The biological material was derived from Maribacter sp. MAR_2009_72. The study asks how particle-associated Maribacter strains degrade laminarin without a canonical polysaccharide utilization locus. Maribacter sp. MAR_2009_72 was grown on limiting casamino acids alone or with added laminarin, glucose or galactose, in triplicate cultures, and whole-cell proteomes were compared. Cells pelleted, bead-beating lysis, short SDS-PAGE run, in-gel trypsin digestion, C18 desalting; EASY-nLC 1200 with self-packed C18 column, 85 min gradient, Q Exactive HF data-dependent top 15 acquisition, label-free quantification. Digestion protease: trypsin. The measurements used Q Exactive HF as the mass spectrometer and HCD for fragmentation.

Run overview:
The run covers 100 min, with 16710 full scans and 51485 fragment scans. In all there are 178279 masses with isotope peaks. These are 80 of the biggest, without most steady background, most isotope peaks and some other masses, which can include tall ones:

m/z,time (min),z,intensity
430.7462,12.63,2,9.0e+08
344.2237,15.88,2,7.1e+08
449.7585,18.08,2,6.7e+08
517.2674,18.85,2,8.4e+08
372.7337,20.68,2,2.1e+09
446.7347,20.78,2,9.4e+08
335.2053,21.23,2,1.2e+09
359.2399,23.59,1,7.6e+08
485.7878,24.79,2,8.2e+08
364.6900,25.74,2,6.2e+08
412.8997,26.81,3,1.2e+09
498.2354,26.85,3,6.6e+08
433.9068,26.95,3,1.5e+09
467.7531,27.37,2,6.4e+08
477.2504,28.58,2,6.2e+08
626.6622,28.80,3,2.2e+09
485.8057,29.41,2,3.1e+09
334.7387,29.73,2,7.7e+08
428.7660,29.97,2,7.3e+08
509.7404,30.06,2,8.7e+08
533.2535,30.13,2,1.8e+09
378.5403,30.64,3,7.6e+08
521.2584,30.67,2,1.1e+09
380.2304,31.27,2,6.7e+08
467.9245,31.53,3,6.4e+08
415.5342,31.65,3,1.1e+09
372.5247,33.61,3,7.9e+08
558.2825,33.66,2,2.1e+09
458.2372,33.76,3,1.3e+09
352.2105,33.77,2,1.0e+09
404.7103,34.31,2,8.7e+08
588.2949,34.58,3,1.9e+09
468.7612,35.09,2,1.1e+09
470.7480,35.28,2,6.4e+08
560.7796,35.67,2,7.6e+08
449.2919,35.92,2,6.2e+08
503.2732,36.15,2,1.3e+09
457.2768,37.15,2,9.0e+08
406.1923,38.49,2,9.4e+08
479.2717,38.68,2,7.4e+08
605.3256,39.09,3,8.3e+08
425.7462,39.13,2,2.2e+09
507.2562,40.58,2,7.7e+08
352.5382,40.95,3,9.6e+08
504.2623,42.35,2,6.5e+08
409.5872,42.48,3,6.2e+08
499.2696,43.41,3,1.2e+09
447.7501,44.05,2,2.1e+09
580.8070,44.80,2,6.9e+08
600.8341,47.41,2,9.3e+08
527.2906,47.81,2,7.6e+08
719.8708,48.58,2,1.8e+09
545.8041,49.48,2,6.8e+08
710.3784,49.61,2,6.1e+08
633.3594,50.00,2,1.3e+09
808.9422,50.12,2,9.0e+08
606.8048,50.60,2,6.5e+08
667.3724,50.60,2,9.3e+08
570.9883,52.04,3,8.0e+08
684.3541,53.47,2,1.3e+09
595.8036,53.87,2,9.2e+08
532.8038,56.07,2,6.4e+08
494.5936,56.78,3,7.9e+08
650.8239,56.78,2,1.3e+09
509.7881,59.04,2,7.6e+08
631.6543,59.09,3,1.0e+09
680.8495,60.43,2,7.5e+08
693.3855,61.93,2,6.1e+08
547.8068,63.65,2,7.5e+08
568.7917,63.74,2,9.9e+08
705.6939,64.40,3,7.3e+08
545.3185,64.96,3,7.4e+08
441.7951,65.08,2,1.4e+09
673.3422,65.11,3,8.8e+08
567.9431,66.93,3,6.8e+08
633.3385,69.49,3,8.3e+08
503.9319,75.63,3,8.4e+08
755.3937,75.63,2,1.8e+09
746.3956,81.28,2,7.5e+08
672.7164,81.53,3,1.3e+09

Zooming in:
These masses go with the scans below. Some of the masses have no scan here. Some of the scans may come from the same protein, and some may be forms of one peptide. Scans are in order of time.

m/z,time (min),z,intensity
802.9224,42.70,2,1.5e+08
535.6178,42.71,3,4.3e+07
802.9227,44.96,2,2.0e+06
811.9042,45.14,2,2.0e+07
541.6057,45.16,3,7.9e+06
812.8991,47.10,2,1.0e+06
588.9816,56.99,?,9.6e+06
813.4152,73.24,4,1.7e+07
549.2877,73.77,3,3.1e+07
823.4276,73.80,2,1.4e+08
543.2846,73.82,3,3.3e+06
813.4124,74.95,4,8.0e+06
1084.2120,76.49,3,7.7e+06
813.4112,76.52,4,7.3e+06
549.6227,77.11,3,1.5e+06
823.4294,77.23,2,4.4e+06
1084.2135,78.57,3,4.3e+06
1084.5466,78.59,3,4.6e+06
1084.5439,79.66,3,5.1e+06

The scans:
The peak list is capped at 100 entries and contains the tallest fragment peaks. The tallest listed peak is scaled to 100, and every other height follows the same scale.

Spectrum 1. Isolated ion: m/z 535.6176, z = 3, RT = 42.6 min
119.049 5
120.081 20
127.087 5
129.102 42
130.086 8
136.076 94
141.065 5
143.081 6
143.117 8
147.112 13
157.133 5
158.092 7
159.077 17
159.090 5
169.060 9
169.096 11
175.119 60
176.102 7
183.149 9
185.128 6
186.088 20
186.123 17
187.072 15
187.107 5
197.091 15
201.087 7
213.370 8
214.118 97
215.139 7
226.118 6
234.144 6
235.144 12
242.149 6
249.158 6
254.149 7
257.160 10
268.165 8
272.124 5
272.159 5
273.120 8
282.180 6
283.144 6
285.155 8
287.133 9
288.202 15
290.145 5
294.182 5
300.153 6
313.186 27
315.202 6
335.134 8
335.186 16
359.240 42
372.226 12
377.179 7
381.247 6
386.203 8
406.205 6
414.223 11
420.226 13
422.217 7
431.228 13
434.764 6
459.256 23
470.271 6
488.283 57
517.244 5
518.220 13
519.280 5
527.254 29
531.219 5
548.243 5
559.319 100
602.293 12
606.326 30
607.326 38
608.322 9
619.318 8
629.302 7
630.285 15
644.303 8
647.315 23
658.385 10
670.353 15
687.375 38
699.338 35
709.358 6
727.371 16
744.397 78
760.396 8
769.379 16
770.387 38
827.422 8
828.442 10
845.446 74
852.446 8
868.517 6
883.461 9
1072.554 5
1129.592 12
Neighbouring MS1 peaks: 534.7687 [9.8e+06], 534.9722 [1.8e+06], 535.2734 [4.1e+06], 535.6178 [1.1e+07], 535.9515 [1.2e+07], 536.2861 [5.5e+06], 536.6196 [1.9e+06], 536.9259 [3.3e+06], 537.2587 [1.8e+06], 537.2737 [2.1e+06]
Interpreted peaks: 175.119 = y1 +R | 288.202 = y2 +I | 359.240 = y3 +A | 488.283 = y4 +E | 559.319 = y5 +A | 687.375 = y6 +Q | 744.397 = y7 +G | 845.446 = y8 +T | 1129.592 = y12 | 214.118 = b2 +VN | 313.186 = b3 +V | 647.315 = b7 | 760.396 = b8 +I | 158.092 = y1-NH3 | 470.271 = y4-H2O | 670.353 = y6-NH3 | 335.186 = y6-H2O^2+ | 727.371 = y7-NH3 | 414.223 = y8-H2O^2+ | 197.091 = b2-NH3 | 629.302 = b7-H2O | 630.285 = b7-NH3 | 186.123 = a2 | 619.318 = a7 | 141.065 = TG-H2O internal | 157.133 = AI-CO internal | 159.077 = TG internal | 185.128 = AI internal | 186.088 = GQ internal | 201.087 = AE internal | 215.139 = IT internal | 254.149 = GIT-H2O internal | 272.124 = AEA internal | 272.159 = GIT internal | 285.155 = GGGI internal | 287.133 = TGQ internal | 335.134 = YGGG internal | 377.179 = NVY internal | 136.076 = immonium Y
Assignment: VNVYGGGITGQAEAIR - 0.99
Further peaks fit a co-eluting peptide: EGLYFSGPAK (2+), giving 147.112 = y1 | 187.072 = b2 | 300.153 = b3 | 315.202 = y3 | 372.226 = y4 | 459.256 = y5 | 606.326 = y6

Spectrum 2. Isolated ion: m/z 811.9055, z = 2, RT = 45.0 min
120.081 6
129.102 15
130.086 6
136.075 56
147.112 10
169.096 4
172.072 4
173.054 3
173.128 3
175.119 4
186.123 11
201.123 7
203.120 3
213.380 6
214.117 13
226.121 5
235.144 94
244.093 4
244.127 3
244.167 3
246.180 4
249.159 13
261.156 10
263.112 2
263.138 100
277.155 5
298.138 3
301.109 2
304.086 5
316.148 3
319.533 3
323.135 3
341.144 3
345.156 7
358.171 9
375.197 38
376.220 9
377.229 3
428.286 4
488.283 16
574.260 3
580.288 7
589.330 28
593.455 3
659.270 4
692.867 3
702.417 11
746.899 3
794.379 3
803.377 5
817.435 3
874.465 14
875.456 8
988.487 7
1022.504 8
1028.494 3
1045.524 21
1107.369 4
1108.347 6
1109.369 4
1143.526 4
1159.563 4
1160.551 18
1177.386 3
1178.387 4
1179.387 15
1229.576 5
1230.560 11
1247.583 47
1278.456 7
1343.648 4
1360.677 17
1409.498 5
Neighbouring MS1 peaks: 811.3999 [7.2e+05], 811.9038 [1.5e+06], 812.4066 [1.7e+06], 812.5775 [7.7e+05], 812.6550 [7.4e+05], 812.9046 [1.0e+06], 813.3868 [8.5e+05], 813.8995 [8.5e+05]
Interpreted peaks: 147.112 = y1 +K | 261.156 = y2 +N | 375.197 = y3 +N | 488.283 = y4 +I | 589.330 = y5 +T | 702.417 = y6 +I | 817.435 = y7 +D | 874.465 = y8 +G | 1045.524 = y10 +GN | 1160.551 = y11 +D | 1247.583 = y12 +S | 1360.677 = y13 +L | 263.138 = b2 +VY | 376.220 = b3 +L | 129.102 = y1-H2O | 130.086 = y1-NH3 | 244.127 = y2-NH3 | 358.171 = y3-NH3 | 1028.494 = y10-NH3 | 1143.526 = y11-NH3 | 1229.576 = y12-H2O | 1230.560 = y12-NH3 | 1343.648 = y13-NH3 | 235.144 = a2 | 803.377 = precursor-NH3^2+ | 172.072 = GN internal | 173.054 = DG internal | 173.128 = LS-CO internal | 201.123 = LS internal | 249.159 = YL-CO internal | 277.155 = YL internal | 298.138 = LSD-H2O internal | 316.148 = LSD internal | 136.075 = immonium Y
Assignment: VYLSDGNGDITINNK - 0.99

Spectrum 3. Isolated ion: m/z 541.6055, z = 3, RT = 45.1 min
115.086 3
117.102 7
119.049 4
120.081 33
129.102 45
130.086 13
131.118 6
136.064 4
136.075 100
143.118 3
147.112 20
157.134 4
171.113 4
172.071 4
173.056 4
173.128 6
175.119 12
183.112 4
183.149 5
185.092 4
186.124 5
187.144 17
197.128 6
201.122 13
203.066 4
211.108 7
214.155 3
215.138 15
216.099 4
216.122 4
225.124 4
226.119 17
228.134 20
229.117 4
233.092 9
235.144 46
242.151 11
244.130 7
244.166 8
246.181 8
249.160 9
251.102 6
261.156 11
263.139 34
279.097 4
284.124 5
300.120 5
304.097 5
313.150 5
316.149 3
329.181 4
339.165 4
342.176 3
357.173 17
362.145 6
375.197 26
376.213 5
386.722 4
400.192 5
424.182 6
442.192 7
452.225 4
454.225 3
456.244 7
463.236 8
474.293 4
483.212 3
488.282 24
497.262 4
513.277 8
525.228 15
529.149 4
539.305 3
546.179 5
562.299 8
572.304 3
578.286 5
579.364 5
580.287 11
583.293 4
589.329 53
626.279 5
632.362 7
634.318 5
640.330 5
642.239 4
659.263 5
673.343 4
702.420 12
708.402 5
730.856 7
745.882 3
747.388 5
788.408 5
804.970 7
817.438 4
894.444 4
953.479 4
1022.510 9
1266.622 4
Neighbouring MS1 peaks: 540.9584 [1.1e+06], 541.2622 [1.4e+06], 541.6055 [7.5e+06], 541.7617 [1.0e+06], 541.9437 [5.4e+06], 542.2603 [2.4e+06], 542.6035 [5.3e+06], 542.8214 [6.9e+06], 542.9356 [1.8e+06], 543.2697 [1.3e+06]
Same neutral mass as scan 2, in a different charge state and at about the same time. Recurring here: that scan's b2, y1, y2, y3, y4, y5, y6 and y7.
Interpreted peaks: 147.112 = y1 +K | 261.156 = y2 +N | 375.197 = y3 +N | 488.282 = y4 +I | 589.329 = y5 +T | 702.420 = y6 +I | 817.438 = y7 +D | 454.225 = y13^3+ | 263.139 = b2 +VY | 578.286 = b5 +LSD | 129.102 = y1-H2O | 130.086 = y1-NH3 | 244.130 = y2-NH3 | 572.304 = y5-NH3 | 235.144 = a2 | 316.149 = LSD internal | 329.181 = TIN internal | 342.176 = INN internal | 136.075 = immonium Y
Assignment: VYLSDGNGDITINNK - 0.99

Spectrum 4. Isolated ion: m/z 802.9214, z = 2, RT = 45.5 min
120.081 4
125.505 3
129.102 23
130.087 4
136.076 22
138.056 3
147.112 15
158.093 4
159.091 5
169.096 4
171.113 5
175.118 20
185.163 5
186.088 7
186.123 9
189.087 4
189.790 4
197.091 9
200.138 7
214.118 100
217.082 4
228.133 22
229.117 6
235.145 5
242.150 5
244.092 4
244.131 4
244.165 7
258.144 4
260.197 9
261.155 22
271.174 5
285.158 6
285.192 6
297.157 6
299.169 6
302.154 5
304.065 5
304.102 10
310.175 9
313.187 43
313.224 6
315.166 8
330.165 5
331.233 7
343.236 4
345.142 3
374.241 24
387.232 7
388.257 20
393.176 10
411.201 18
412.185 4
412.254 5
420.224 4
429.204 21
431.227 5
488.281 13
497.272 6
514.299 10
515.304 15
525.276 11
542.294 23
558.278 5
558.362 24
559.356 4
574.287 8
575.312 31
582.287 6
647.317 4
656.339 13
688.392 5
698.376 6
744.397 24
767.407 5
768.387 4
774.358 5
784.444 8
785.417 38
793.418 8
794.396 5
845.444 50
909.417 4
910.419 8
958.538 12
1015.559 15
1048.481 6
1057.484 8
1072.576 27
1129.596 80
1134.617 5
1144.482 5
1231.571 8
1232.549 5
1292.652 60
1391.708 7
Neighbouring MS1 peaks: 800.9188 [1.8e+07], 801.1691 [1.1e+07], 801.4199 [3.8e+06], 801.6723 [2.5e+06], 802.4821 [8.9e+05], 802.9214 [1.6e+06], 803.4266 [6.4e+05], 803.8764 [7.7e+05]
Same neutral mass as scan 1, at another charge, but 3 min later. Recurring here: scan 1's b2, b3, b7, y1, y4, y7, y8 and y12.
Interpreted peaks: 175.118 = y1 +R | 488.281 = y4 +EAI | 744.397 = y7 +GQA | 845.444 = y8 +T | 958.538 = y9 +I | 1015.559 = y10 +G | 1072.576 = y11 +G | 1129.596 = y12 +G | 1292.652 = y13 +Y | 1391.708 = y14 +V | 214.118 = b2 +VN | 313.187 = b3 +V | 647.317 = b7 | 158.093 = y1-NH3 | 271.174 = y2-NH3 | 542.294 = y5-NH3 | 197.091 = b2-NH3 | 186.123 = a2 | 285.192 = a3 | 794.396 = precursor-NH3^2+ | 171.113 = GI internal | 186.088 = GQ internal | 228.133 = GGI internal | 285.158 = GGGI internal | 136.076 = immonium Y
Assignment: VNVYGGGITGQAEAIR - 0.99

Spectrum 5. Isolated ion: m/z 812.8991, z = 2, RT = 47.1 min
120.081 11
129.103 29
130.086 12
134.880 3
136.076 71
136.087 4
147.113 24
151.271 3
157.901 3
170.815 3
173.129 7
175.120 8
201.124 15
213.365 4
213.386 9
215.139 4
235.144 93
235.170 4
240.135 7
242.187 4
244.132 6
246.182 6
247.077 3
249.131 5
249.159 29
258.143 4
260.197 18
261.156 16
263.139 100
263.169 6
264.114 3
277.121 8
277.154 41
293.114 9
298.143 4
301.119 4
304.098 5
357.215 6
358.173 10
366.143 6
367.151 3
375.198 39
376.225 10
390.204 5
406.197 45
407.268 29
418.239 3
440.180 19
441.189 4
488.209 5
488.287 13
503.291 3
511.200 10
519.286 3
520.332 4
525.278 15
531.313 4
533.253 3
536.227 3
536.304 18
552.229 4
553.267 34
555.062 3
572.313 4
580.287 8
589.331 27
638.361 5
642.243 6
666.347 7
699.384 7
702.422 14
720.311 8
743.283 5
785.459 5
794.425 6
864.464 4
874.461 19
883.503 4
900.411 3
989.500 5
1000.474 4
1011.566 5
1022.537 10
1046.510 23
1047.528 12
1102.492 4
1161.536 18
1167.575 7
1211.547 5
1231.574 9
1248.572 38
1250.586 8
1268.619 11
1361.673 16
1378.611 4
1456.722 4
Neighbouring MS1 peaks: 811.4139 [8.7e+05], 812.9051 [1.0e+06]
Interpreted peaks: 147.113 = y1 +K | 261.156 = y2 +N | 375.198 = y3 +N | 488.287 = y4 +I | 589.331 = y5 +T | 702.422 = y6 +I | 874.461 = y8 +GD | 989.500 = y9 +N[Deamidated] | 1046.510 = y10 +G | 1161.536 = y11 +D | 1248.572 = y12 +S | 1361.673 = y13 +L | 263.139 = b2 +VY | 376.225 = b3 +L | 129.103 = y1-H2O | 130.086 = y1-NH3 | 244.132 = y2-NH3 | 358.173 = y3-NH3 | 572.313 = y5-NH3 | 1231.574 = b12-H2O | 235.144 = a2 | 173.129 = LS-CO internal | 201.124 = LS internal | 215.139 = IT internal | 249.159 = YL-CO internal | 277.154 = YL internal | 136.076 = immonium Y
Assignment: VYLSDGN[Deamidated]GDITINNK with an M+1 precursor - 0.90

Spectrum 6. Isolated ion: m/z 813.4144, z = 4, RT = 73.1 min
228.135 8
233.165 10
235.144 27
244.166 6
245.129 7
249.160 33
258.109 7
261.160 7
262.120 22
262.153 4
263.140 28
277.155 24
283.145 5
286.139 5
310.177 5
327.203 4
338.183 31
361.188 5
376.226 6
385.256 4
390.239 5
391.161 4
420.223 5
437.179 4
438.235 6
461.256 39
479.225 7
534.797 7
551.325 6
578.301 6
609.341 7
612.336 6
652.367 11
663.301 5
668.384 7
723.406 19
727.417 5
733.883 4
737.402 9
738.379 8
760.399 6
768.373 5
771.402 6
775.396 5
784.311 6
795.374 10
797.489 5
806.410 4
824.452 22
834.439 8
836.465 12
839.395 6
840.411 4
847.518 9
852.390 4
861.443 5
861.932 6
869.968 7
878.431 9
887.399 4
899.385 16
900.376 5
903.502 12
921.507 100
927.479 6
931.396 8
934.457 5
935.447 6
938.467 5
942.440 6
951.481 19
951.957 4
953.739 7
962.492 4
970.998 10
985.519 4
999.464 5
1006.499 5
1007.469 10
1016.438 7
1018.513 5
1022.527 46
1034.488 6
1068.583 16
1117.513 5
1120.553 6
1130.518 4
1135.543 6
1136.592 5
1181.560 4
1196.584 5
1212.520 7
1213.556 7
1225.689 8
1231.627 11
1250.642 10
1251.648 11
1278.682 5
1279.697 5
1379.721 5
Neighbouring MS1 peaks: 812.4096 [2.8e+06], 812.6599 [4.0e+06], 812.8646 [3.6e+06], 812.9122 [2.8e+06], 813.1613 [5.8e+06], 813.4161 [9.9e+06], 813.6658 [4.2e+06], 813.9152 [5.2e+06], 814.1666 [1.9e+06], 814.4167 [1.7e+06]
Interpreted peaks: 310.177 = y2 +YK | 438.235 = y3 +Q | 551.325 = y4 +L | 652.367 = y5 +T | 723.406 = y6 +A | 824.452 = y7 +T | 921.507 = y8 +P | 461.256 = y8^2+ | 1068.583 = y9 +F | 534.797 = y9^2+ | 1231.627 = y10 +Y | 834.439 = y22^3+ | 263.140 = b2 +VY | 376.226 = b3 +L | 1034.488 = b10 | 1135.543 = b11 +T | 420.223 = y3-H2O | 903.502 = y8-H2O | 245.129 = b2-H2O | 1117.513 = b11-H2O | 951.481 = b18-H2O^2+ | 951.957 = b18-NH3^2+ | 235.144 = a2 | 286.139 = GDI internal | 612.336 = PTATLQ internal
Assignment: VYLSDGNGDITINNKDLSVYFPTATLQYK with an M+1 precursor - 0.70 or VYLSDGNGDITINN[Deamidated]KDLSVYFPTATLQYK - 0.15 or VYLSDGNGDITIN[Deamidated]NKDLSVYFPTATLQYK - 0.10
The 1 Da shift has two readings: isotope or deamidation.

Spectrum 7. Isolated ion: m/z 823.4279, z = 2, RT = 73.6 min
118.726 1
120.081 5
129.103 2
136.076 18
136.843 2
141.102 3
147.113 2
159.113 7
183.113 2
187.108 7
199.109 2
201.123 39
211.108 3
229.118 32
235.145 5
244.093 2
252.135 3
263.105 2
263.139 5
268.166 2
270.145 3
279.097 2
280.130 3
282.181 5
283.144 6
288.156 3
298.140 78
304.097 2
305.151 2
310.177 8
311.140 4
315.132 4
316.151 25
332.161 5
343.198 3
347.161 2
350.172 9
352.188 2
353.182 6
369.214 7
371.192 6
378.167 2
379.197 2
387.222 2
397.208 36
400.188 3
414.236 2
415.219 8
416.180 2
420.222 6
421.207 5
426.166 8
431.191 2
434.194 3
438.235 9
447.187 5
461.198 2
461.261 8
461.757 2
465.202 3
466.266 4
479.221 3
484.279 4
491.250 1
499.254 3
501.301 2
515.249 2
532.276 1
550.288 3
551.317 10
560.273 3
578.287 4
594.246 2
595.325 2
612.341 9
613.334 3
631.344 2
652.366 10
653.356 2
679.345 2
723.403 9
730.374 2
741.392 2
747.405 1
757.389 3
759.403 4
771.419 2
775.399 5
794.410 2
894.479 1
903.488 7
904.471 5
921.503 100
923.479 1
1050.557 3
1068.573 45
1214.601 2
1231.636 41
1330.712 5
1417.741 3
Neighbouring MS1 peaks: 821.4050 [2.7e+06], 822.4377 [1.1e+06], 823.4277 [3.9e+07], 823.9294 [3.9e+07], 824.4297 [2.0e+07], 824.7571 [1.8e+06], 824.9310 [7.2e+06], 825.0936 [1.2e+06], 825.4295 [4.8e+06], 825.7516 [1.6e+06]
Interpreted peaks: 147.113 = y1 +K | 310.177 = y2 +Y | 438.235 = y3 +Q | 551.317 = y4 +L | 652.366 = y5 +T | 723.403 = y6 +A | 921.503 = y8 +PT | 1068.573 = y9 +F | 1231.636 = y10 +Y | 1330.712 = y11 +V | 1417.741 = y12 +S | 229.118 = b2 +DL | 316.151 = b3 +S | 415.219 = b4 +V | 578.287 = b5 +Y | 129.103 = y1-H2O | 420.222 = y3-H2O | 421.207 = y3-NH3 | 903.488 = y8-H2O | 904.471 = y8-NH3 | 1050.557 = y9-H2O | 1214.601 = y10-NH3 | 211.108 = b2-H2O | 298.140 = b3-H2O | 397.208 = b4-H2O | 560.273 = b5-H2O | 201.123 = a2 | 288.156 = a3 | 387.222 = a4 | 550.288 = a5 | 159.113 = SV-CO internal | 187.108 = SV internal | 199.109 = PT internal | 235.145 = VY-CO internal | 252.135 = PTA-H2O internal | 263.139 = VY internal | 270.145 = PTA internal | 283.144 = YF-CO internal | 311.140 = YF internal | 332.161 = SVY-H2O internal | 343.198 = TLQ internal | 350.172 = SVY internal | 371.192 = PTAT internal | 414.236 = ATLQ internal | 484.279 = PTATL internal | 120.081 = immonium F | 136.076 = immonium Y
Assignment: DLSVYFPTATLQYK - 0.99

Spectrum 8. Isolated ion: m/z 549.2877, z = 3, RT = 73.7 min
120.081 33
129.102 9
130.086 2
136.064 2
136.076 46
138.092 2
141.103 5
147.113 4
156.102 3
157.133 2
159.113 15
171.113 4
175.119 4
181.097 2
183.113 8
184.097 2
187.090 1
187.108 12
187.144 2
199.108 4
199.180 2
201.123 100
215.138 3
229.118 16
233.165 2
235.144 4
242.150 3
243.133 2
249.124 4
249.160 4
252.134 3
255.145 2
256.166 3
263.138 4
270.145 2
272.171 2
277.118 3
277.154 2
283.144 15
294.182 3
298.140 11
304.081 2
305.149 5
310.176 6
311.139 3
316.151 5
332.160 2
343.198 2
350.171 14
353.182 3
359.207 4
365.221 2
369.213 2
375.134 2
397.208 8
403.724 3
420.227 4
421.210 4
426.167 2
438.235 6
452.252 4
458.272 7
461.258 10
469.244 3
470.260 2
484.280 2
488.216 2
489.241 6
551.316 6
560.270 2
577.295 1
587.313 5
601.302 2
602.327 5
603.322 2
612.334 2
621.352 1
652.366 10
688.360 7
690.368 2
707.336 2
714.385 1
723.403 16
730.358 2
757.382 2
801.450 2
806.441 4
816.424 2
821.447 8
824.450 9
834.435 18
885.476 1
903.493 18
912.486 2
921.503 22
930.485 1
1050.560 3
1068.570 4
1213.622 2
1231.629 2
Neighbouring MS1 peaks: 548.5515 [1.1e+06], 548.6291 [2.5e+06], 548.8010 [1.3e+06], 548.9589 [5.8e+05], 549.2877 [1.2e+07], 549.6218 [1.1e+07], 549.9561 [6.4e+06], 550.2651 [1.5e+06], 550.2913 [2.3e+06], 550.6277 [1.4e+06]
Same neutral mass as scan 7, at another charge and at about the same time. Recurring here: scan 7's y2, y3, y4, y5, y6, y8, y9 and y10.
Interpreted peaks: 147.113 = y1 +K | 310.176 = y2 +Y | 438.235 = y3 +Q | 551.316 = y4 +L | 652.366 = y5 +T | 723.403 = y6 +A | 824.450 = y7 +T | 921.503 = y8 +P | 461.258 = y8^2+ | 1068.570 = y9 +F | 1231.629 = y10 +Y | 229.118 = b2 +DL | 316.151 = b3 +S | 129.102 = y1-H2O | 130.086 = y1-NH3 | 420.227 = y3-H2O | 421.210 = y3-NH3 | 806.441 = y7-H2O | 403.724 = y7-H2O^2+ | 903.493 = y8-H2O | 452.252 = y8-H2O^2+ | 1050.560 = y9-H2O | 1213.622 = y10-H2O | 298.140 = b3-H2O | 397.208 = b4-H2O | 560.270 = b5-H2O | 707.336 = b6-H2O | 201.123 = a2 | 159.113 = SV-CO internal | 171.113 = PT-CO internal | 181.097 = PT-H2O internal | 187.108 = SV internal | 187.144 = TL-CO internal | 199.108 = PT internal | 215.138 = TL internal | 235.144 = VY-CO internal | 242.150 = LQ internal | 252.134 = PTA-H2O internal | 263.138 = VY internal | 270.145 = PTA internal | 283.144 = YF-CO internal | 311.139 = YF internal | 332.160 = SVY-H2O internal | 343.198 = TLQ internal | 350.171 = SVY internal | 484.280 = PTATL internal | 612.334 = PTATLQ internal | 120.081 = immonium F | 136.076 = immonium Y
Assignment: DLSVYFPTATLQYK - 0.99

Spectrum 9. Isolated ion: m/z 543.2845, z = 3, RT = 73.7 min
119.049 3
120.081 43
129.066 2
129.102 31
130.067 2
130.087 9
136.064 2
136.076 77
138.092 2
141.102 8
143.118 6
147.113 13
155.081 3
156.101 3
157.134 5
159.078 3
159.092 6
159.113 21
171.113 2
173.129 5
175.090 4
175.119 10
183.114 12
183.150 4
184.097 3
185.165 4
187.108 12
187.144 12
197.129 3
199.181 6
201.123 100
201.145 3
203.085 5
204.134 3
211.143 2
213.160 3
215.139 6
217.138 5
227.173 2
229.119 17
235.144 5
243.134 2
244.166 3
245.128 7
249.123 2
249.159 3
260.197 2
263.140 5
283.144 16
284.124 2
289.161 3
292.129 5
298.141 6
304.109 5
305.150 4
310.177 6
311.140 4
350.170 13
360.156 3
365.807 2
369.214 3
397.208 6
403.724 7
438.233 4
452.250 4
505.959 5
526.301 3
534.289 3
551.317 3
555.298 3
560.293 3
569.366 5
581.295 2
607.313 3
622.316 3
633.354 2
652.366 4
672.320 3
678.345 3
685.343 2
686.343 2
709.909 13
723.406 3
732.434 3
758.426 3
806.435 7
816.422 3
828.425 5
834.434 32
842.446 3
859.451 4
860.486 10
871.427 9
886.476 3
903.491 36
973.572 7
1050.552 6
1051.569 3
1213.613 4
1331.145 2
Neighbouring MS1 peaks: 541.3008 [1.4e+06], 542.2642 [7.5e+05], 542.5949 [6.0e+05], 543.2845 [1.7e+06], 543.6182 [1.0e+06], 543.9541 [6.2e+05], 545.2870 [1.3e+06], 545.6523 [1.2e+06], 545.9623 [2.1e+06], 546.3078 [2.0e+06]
Against scan 7, this peptide measures about 18.01 Da lighter. Shared peaks include scan 7's b2, y1, y2, y3, y4, y5 and y6. Shifted by that mass: that scan's y8 to 903.491, y9 to 1050.552, y10 to 1213.613.
Interpreted peaks: 147.113 = y1 +K | 310.177 = y2 +Y | 438.233 = y3 +Q | 551.317 = y4 +L | 652.366 = y5 +T | 723.406 = y6 +A | 806.435 = y7 +T[Dehydrated] | 403.724 = y7^2+ | 903.491 = y8 +P | 452.250 = y8^2+ | 1050.552 = y9 +F | 1213.613 = y10 +Y | 607.313 = y10^2+ | 229.119 = b2 +DL | 129.102 = y1-H2O | 130.087 = y1-NH3 | 534.289 = y4-NH3 | 886.476 = y8-NH3 | 298.141 = b3-H2O | 397.208 = b4-H2O | 201.123 = a2 | 155.081 = T[Dehydrated]A internal | 159.113 = SV-CO internal | 187.108 = SV internal | 187.144 = TL-CO internal | 197.129 = TL-H2O internal | 215.139 = TL internal | 235.144 = VY-CO internal | 245.128 = FP internal | 263.140 = VY internal | 283.144 = YF-CO internal | 292.129 = QY internal | 311.140 = YF internal | 350.170 = SVY internal | 369.214 = T[Dehydrated]ATL internal | 120.081 = immonium F | 136.076 = immonium Y
Assignment: DLSVYFPT[Dehydrated]ATLQYK - 0.90

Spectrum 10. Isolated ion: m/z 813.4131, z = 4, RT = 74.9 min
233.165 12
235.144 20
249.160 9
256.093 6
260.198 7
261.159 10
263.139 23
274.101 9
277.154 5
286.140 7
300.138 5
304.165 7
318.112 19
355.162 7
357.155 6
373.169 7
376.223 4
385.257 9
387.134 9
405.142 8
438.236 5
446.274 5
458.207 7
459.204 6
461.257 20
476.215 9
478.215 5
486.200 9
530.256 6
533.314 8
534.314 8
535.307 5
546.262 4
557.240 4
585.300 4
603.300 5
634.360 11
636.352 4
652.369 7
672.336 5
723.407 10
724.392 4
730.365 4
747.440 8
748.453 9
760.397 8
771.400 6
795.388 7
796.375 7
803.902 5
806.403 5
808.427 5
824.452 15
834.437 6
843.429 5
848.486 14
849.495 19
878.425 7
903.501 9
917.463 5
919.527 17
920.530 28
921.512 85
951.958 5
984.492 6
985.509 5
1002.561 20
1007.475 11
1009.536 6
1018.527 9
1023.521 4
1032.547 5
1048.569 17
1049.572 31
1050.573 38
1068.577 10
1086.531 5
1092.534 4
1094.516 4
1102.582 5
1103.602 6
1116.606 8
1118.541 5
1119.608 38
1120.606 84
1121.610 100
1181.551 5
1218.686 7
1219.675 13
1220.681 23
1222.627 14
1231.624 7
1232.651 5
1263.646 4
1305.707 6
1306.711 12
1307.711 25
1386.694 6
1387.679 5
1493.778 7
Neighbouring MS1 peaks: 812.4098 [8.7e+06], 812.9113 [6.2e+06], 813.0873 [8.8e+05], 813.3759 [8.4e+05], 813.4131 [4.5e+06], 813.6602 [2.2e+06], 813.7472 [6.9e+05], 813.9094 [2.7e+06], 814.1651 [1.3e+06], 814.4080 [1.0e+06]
Interpreted peaks: 438.236 = y3 +QYK | 652.369 = y5 +TL | 723.407 = y6 +A | 824.452 = y7 +T | 921.512 = y8 +P | 461.257 = y8^2+ | 1068.577 = y9 +F | 1231.624 = y10 +Y | 1222.627 = y21^2+ | 834.437 = y22^3+ +G | 263.139 = b2 +VY | 376.223 = b3 +L | 533.314 = y4-H2O | 634.360 = y5-H2O | 903.501 = y8-H2O | 1050.573 = y9-H2O | 951.958 = b18-NH3^2+ | 235.144 = a2 | 286.140 = GDI internal | 534.314 = y4-H2O M+1
Assignment: VYLSDGNGDITINNKDLSVYFPTATLQYK with an M+1 precursor - 0.45 or VYLSDGN[Deamidated]GDITINNKDLSVYFPTATLQYK - 0.35
The 1 Da shift has two readings: isotope or deamidation.

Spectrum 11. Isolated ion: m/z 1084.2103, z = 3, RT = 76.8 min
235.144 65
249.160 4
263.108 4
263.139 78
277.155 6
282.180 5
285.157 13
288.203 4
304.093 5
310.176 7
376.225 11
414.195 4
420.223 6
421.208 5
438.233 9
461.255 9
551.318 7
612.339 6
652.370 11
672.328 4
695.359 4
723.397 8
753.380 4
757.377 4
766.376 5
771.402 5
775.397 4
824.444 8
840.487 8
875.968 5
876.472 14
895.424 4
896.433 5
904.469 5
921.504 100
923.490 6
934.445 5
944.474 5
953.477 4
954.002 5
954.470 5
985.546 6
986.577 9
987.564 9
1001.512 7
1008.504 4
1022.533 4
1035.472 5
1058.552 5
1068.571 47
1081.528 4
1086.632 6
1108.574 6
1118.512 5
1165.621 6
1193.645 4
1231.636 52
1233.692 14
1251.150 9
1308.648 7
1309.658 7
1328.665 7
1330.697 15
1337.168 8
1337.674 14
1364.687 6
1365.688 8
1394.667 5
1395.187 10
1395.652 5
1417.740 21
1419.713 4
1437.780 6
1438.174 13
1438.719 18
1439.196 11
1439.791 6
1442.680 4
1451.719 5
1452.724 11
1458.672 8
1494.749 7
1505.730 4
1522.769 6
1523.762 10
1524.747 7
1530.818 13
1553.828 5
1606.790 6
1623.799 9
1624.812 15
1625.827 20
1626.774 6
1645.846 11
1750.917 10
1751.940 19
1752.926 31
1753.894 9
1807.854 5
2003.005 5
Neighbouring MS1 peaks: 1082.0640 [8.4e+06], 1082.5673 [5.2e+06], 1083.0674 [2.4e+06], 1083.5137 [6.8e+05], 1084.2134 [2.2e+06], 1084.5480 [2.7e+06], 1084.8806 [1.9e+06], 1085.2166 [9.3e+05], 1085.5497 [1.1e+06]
Against scan 8, this peptide measures about 1604.77 Da heavier. Shared peaks include scan 8's y4, y5, y6, y7, y8, y8^2+, y9 and y10.
Interpreted peaks: 310.176 = y2 +YK | 438.233 = y3 +Q | 551.318 = y4 +L | 652.370 = y5 +T | 723.397 = y6 +A | 824.444 = y7 +T | 921.504 = y8 +P | 461.255 = y8^2+ | 1068.571 = y9 +F | 1231.636 = y10 +Y | 1330.697 = y11 +V | 1417.740 = y12 +S | 1530.818 = y13 +L | 1645.846 = y14 +D | 1001.512 = y17^2+ +NNK | 1108.574 = y19^2+ +TI | 1251.150 = y22^2+ +GDI | 1308.648 = y23^2+ +N[Deamidated] | 1337.168 = y24^2+ +G | 1394.667 = y25^2+ +D | 1494.749 = y27^2+ +LS | 263.139 = b2 +VY | 376.225 = b3 +L | 1035.472 = b10 | 420.223 = y3-H2O | 421.208 = y3-NH3 | 904.469 = y8-NH3 | 1328.665 = y24-NH3^2+ | 1118.512 = b11-H2O | 235.144 = a2 | 249.160 = YL-CO internal | 277.155 = YL internal | 612.339 = PTATLQ internal | 1337.674 = y24^2+ M+1
Assignment: VYLSDGN[Deamidated]GDITINNKDLSVYFPTATLQYK - 0.90

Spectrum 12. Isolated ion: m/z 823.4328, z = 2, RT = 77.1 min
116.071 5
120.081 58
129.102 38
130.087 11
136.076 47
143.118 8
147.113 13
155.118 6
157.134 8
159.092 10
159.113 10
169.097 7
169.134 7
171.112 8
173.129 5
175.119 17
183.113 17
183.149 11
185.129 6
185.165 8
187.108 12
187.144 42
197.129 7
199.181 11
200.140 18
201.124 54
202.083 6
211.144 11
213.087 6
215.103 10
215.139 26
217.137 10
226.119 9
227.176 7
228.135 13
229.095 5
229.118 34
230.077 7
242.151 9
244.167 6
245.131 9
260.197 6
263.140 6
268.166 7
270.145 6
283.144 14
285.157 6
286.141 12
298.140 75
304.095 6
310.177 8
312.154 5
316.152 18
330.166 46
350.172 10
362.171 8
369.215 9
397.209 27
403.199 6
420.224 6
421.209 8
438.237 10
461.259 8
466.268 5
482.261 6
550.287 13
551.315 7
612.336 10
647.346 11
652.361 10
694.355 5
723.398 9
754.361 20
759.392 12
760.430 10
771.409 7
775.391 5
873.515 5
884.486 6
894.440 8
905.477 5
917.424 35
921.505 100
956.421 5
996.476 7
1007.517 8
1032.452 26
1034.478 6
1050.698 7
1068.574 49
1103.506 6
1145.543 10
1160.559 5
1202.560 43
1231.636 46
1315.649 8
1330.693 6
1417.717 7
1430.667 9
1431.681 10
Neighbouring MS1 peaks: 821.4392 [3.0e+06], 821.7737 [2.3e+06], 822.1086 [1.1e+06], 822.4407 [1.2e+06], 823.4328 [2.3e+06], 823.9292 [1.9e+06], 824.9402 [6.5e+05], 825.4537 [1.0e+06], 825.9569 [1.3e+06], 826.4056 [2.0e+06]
The same neutral mass as scan 8, at another charge, but 3 min later. Recurring here: that scan's y3, y4, y5, y6, y8, y8^2+, y9 and y10.
Interpreted peaks: 147.113 = y1 +K | 310.177 = y2 +Y | 438.237 = y3 +Q | 551.315 = y4 +L | 652.361 = y5 +T | 723.398 = y6 +A | 921.505 = y8 +PT | 461.259 = y8^2+ | 1068.574 = y9 +F | 1231.636 = y10 +Y | 1330.693 = y11 +V | 1417.717 = y12 +S | 229.118 = b2 +DL | 316.152 = b3 +S | 129.102 = y1-H2O | 130.087 = y1-NH3 | 420.224 = y3-H2O | 421.209 = y3-NH3 | 298.140 = b3-H2O | 397.209 = b4-H2O | 201.124 = a2 | 159.113 = SV-CO internal | 169.097 = SV-H2O internal | 187.108 = SV internal | 242.151 = LQ internal | 263.140 = VY internal | 270.145 = PTA internal | 350.172 = SVY internal | 612.336 = PTATLQ internal | 120.081 = immonium F | 136.076 = immonium Y
Assignment: DLSVYFPTATLQYK - 0.90
Further peaks fit a co-eluting peptide: TLDIGLDYGFFNNR (2+), giving 175.119 = y1 | 215.139 = b2 | 330.166 = b3 | 754.361 = y6 | 917.424 = y7 | 1032.452 = y8 | 1145.543 = y9 | 1202.560 = y10 | 1315.649 = y11 | 1430.667 = y12

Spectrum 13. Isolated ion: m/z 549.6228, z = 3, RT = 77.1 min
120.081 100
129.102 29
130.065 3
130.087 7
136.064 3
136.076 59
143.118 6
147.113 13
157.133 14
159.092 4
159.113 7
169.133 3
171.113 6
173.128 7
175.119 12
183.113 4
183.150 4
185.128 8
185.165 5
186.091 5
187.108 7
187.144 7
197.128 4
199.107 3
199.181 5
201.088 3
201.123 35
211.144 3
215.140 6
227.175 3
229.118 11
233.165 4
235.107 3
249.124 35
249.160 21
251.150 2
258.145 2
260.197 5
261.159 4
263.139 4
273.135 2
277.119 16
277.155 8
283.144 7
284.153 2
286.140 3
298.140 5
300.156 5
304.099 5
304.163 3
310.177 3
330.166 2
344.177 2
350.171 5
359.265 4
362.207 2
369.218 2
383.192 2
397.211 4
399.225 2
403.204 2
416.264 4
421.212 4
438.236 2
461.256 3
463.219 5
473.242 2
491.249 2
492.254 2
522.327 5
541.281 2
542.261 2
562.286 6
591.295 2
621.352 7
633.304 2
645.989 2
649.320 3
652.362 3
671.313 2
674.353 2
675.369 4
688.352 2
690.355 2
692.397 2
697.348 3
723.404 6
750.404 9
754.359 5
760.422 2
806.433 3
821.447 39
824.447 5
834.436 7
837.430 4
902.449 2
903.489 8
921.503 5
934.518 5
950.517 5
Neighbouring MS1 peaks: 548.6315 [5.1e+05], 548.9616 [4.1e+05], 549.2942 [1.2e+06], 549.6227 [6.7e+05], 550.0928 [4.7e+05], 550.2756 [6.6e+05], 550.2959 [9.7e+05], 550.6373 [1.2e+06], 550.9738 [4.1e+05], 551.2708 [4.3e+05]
Interpreted peaks: 147.113 = y1 +K | 310.177 = y2 +Y | 438.236 = y3 +Q | 652.362 = y5 +TL | 723.404 = y6 +A | 362.207 = y6^2+ | 824.447 = y7 +T | 921.503 = y8 +P | 461.256 = y8^2+ | 229.118 = b2 +DL | 129.102 = y1-H2O | 130.087 = y1-NH3 | 421.212 = y3-NH3 | 806.433 = y7-H2O | 903.489 = y8-H2O | 298.140 = b3-H2O | 397.211 = b4-H2O | 201.123 = a2 | 350.171 = SVY internal | 120.081 = immonium F | 136.076 = immonium Y
Assignment: DLSVYFPTATLQYK with an M+1 precursor - 0.95

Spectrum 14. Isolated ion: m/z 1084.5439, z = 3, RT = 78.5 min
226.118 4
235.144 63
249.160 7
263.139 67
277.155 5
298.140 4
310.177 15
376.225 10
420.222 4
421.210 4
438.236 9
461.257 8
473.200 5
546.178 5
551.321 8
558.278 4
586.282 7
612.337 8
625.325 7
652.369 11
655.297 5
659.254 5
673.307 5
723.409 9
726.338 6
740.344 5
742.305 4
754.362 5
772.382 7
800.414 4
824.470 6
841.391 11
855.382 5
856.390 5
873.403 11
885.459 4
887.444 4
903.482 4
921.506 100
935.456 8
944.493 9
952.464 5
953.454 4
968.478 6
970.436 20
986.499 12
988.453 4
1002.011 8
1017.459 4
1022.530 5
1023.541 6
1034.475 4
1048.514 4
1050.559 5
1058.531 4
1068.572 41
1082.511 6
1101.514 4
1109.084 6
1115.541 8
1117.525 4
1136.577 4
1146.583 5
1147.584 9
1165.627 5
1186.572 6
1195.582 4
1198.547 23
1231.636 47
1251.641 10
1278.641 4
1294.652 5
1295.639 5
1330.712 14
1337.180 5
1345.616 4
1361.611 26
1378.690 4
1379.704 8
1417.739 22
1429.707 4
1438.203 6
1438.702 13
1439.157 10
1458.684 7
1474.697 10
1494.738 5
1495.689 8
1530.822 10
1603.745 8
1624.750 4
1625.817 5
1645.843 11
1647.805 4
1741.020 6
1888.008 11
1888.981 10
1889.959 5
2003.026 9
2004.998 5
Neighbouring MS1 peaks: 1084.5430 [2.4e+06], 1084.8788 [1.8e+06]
Interpreted peaks: 310.177 = y2 +YK | 438.236 = y3 +Q | 551.321 = y4 +L | 652.369 = y5 +T | 723.409 = y6 +A | 921.506 = y8 +PT | 461.257 = y8^2+ | 1068.572 = y9 +F | 1231.636 = y10 +Y | 1330.712 = y11 +V | 1417.739 = y12 +S | 1530.822 = y13 +L | 1645.843 = y14 +D | 1888.008 = y16 +NK | 944.493 = y16^2+ | 2003.026 = y17 +N[Deamidated] | 1002.011 = y17^2+ | 1109.084 = y19^2+ +TI | 1165.627 = y20^2+ +I | 1251.641 = y22^2+ +GD | 1337.180 = y24^2+ +GN | 1438.203 = y26^2+ +SD | 1494.738 = y27^2+ +L | 263.139 = b2 +VY | 376.225 = b3 +L | 1034.475 = b10 | 420.222 = y3-H2O | 421.210 = y3-NH3 | 903.482 = y8-H2O | 1050.559 = y9-H2O | 1429.707 = y26-NH3^2+ | 1017.459 = b10-NH3 | 1117.525 = b11-H2O | 1345.616 = b13-H2O | 952.464 = b18-NH3^2+ | 235.144 = a2 | 1625.817 = precursor^2+ | 249.160 = YL-CO internal | 277.155 = YL internal | 473.200 = N[Deamidated]NKD internal | 612.337 = PTATLQ internal | 1438.702 = y26^2+ M+1
Assignment: VYLSDGNGDITIN[Deamidated]NKDLSVYFPTATLQYK with an M+1 precursor - 0.60 or VYLSDGNGDITINN[Deamidated]KDLSVYFPTATLQYK with an M+1 precursor - 0.30

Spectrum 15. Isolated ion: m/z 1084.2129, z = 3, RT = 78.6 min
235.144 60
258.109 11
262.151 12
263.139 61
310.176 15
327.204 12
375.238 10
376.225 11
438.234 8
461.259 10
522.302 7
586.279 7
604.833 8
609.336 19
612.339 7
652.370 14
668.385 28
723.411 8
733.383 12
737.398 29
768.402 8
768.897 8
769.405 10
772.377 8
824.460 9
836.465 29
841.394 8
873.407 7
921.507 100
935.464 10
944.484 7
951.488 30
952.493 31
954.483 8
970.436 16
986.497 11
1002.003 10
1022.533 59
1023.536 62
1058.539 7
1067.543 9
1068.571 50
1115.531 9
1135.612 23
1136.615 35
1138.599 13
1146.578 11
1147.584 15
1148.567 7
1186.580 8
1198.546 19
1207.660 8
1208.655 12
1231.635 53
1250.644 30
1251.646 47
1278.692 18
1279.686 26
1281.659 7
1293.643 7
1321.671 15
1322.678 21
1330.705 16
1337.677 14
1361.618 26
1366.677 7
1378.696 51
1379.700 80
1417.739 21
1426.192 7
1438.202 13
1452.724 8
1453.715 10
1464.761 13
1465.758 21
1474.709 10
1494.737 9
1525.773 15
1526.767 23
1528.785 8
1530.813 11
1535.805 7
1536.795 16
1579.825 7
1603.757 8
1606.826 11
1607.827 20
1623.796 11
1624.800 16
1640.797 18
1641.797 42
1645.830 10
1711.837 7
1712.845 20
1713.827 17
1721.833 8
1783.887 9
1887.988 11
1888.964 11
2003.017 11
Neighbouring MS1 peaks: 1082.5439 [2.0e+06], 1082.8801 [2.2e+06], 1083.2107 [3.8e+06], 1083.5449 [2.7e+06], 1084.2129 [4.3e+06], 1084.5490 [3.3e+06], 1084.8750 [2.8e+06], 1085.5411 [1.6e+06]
The same precursor as scan 11, but 2 min later. A modification may sit on another residue here, which would move the fragments between the two sites. The peaks in common include scan 11's y8^2+, y9, y10, y11, y12, y13, y14 and y27^2+.
Interpreted peaks: 310.176 = y2 +YK | 438.234 = y3 +Q | 652.370 = y5 +TL | 723.411 = y6 +A | 824.460 = y7 +T | 921.507 = y8 +P | 461.259 = y8^2+ | 1068.571 = y9 +F | 1231.635 = y10 +Y | 1330.705 = y11 +V | 1417.739 = y12 +S | 1530.813 = y13 +L | 1645.830 = y14 +D | 1887.988 = y16 +NK | 944.484 = y16^2+ | 2003.017 = y17 +N[Deamidated] | 1002.003 = y17^2+ | 1058.539 = y18^2+ +I | 1251.646 = y22^2+ | 1438.202 = y26^2+ | 1494.737 = y27^2+ +L | 263.139 = b2 +VY | 376.225 = b3 +L | 235.144 = a2 | 612.339 = PTATLQ internal
Assignment: VYLSDGNGDITIN[Deamidated]NKDLSVYFPTATLQYK - 0.65 or VYLSDGNGDITINN[Deamidated]KDLSVYFPTATLQYK - 0.35
Too few site-determining ions to place the modification firmly.

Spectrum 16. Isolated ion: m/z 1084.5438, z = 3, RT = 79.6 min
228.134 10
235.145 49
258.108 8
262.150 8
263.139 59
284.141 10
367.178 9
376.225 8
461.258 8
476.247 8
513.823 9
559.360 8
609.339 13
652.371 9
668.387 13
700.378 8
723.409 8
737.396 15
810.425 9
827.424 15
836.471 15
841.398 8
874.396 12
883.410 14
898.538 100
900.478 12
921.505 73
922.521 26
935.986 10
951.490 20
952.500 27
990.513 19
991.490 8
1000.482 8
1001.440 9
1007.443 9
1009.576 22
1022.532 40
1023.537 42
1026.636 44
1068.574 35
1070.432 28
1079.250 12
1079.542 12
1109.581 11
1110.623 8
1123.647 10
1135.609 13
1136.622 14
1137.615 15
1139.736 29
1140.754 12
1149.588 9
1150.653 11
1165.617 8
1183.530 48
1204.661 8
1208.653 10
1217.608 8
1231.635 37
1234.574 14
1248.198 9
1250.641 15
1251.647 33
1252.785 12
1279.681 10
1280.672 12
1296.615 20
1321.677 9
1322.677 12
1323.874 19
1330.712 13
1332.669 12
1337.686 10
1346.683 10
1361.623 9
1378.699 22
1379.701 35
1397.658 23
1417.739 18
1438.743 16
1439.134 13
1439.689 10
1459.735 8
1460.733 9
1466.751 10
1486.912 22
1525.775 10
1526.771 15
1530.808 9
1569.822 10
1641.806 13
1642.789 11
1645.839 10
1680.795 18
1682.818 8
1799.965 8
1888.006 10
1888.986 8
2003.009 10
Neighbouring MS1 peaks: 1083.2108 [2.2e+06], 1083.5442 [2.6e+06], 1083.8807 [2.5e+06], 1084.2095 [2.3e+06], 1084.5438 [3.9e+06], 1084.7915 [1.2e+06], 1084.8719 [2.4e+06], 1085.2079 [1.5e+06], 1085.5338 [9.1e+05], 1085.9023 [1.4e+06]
Interpreted peaks: 652.371 = y5 | 723.409 = y6 +A | 921.505 = y8 +PT | 461.258 = y8^2+ | 1068.574 = y9 +F | 1231.635 = y10 +Y | 1330.712 = y11 +V | 1417.739 = y12 +S | 1530.808 = y13 +L | 1645.839 = y14 +D | 1888.986 = y16 +N[Deamidated]K | 2003.009 = y17 +N | 1165.617 = y20^2+ +ITI | 1251.647 = y22^2+ +GD | 263.139 = b2 +VY | 376.225 = b3 +L | 700.378 = y12-H2O^2+ | 935.986 = y16-H2O^2+ | 235.145 = a2
Assignment: VYLSDGNGDITINN[Deamidated]KDLSVYFPTATLQYK with an M+1 precursor - 0.55 or VYLSDGNGDITIN[Deamidated]NKDLSVYFPTATLQYK with an M+1 precursor - 0.35

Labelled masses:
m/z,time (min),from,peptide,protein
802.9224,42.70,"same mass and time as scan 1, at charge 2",VNVYGGGITGQAEAIR,rpsI
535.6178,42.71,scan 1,VNVYGGGITGQAEAIR,rpsI
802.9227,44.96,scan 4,VNVYGGGITGQAEAIR,rpsI
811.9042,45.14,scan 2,VYLSDGNGDITINNK,rpsI
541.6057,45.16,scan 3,VYLSDGNGDITINNK,rpsI
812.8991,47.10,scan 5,VYLSDGN[Deamidated]GDITINNK with an M+1 precursor,rpsI
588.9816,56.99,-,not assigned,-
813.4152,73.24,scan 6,VYLSDGNGDITINNKDLSVYFPTATLQYK with an M+1 precursor (uncertain),rpsI
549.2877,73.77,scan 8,DLSVYFPTATLQYK,rpsI
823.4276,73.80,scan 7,DLSVYFPTATLQYK,rpsI
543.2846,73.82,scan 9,DLSVYFPT[Dehydrated]ATLQYK,rpsI
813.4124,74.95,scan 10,VYLSDGNGDITINNKDLSVYFPTATLQYK with an M+1 precursor (only a guess),"rpsI, if the peptide is right"
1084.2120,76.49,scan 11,VYLSDGN[Deamidated]GDITINNKDLSVYFPTATLQYK,rpsI
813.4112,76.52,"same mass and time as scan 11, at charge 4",VYLSDGN[Deamidated]GDITINNKDLSVYFPTATLQYK,rpsI
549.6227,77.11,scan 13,DLSVYFPTATLQYK with an M+1 precursor,rpsI
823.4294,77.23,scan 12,DLSVYFPTATLQYK,rpsI
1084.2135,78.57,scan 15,VYLSDGNGDITIN[Deamidated]NKDLSVYFPTATLQYK (site uncertain),rpsI
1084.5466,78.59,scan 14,VYLSDGNGDITIN[Deamidated]NKDLSVYFPTATLQYK with an M+1 precursor (uncertain),rpsI
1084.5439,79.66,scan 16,VYLSDGNGDITINN[Deamidated]KDLSVYFPTATLQYK with an M+1 precursor (uncertain),rpsI

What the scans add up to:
- Scans 1, 2, 3, 4, 5, 6, 7, 8, 9, 11, 12, 13, 14, 15 and 16: 4 peptides of Small ribosomal subunit protein uS9 (rpsI, A0A1H4MR61, Maribacter dokdonensis). These scans cover residues 17-45 and 63-78 of its 128 residues. Scan 10 may belong here too.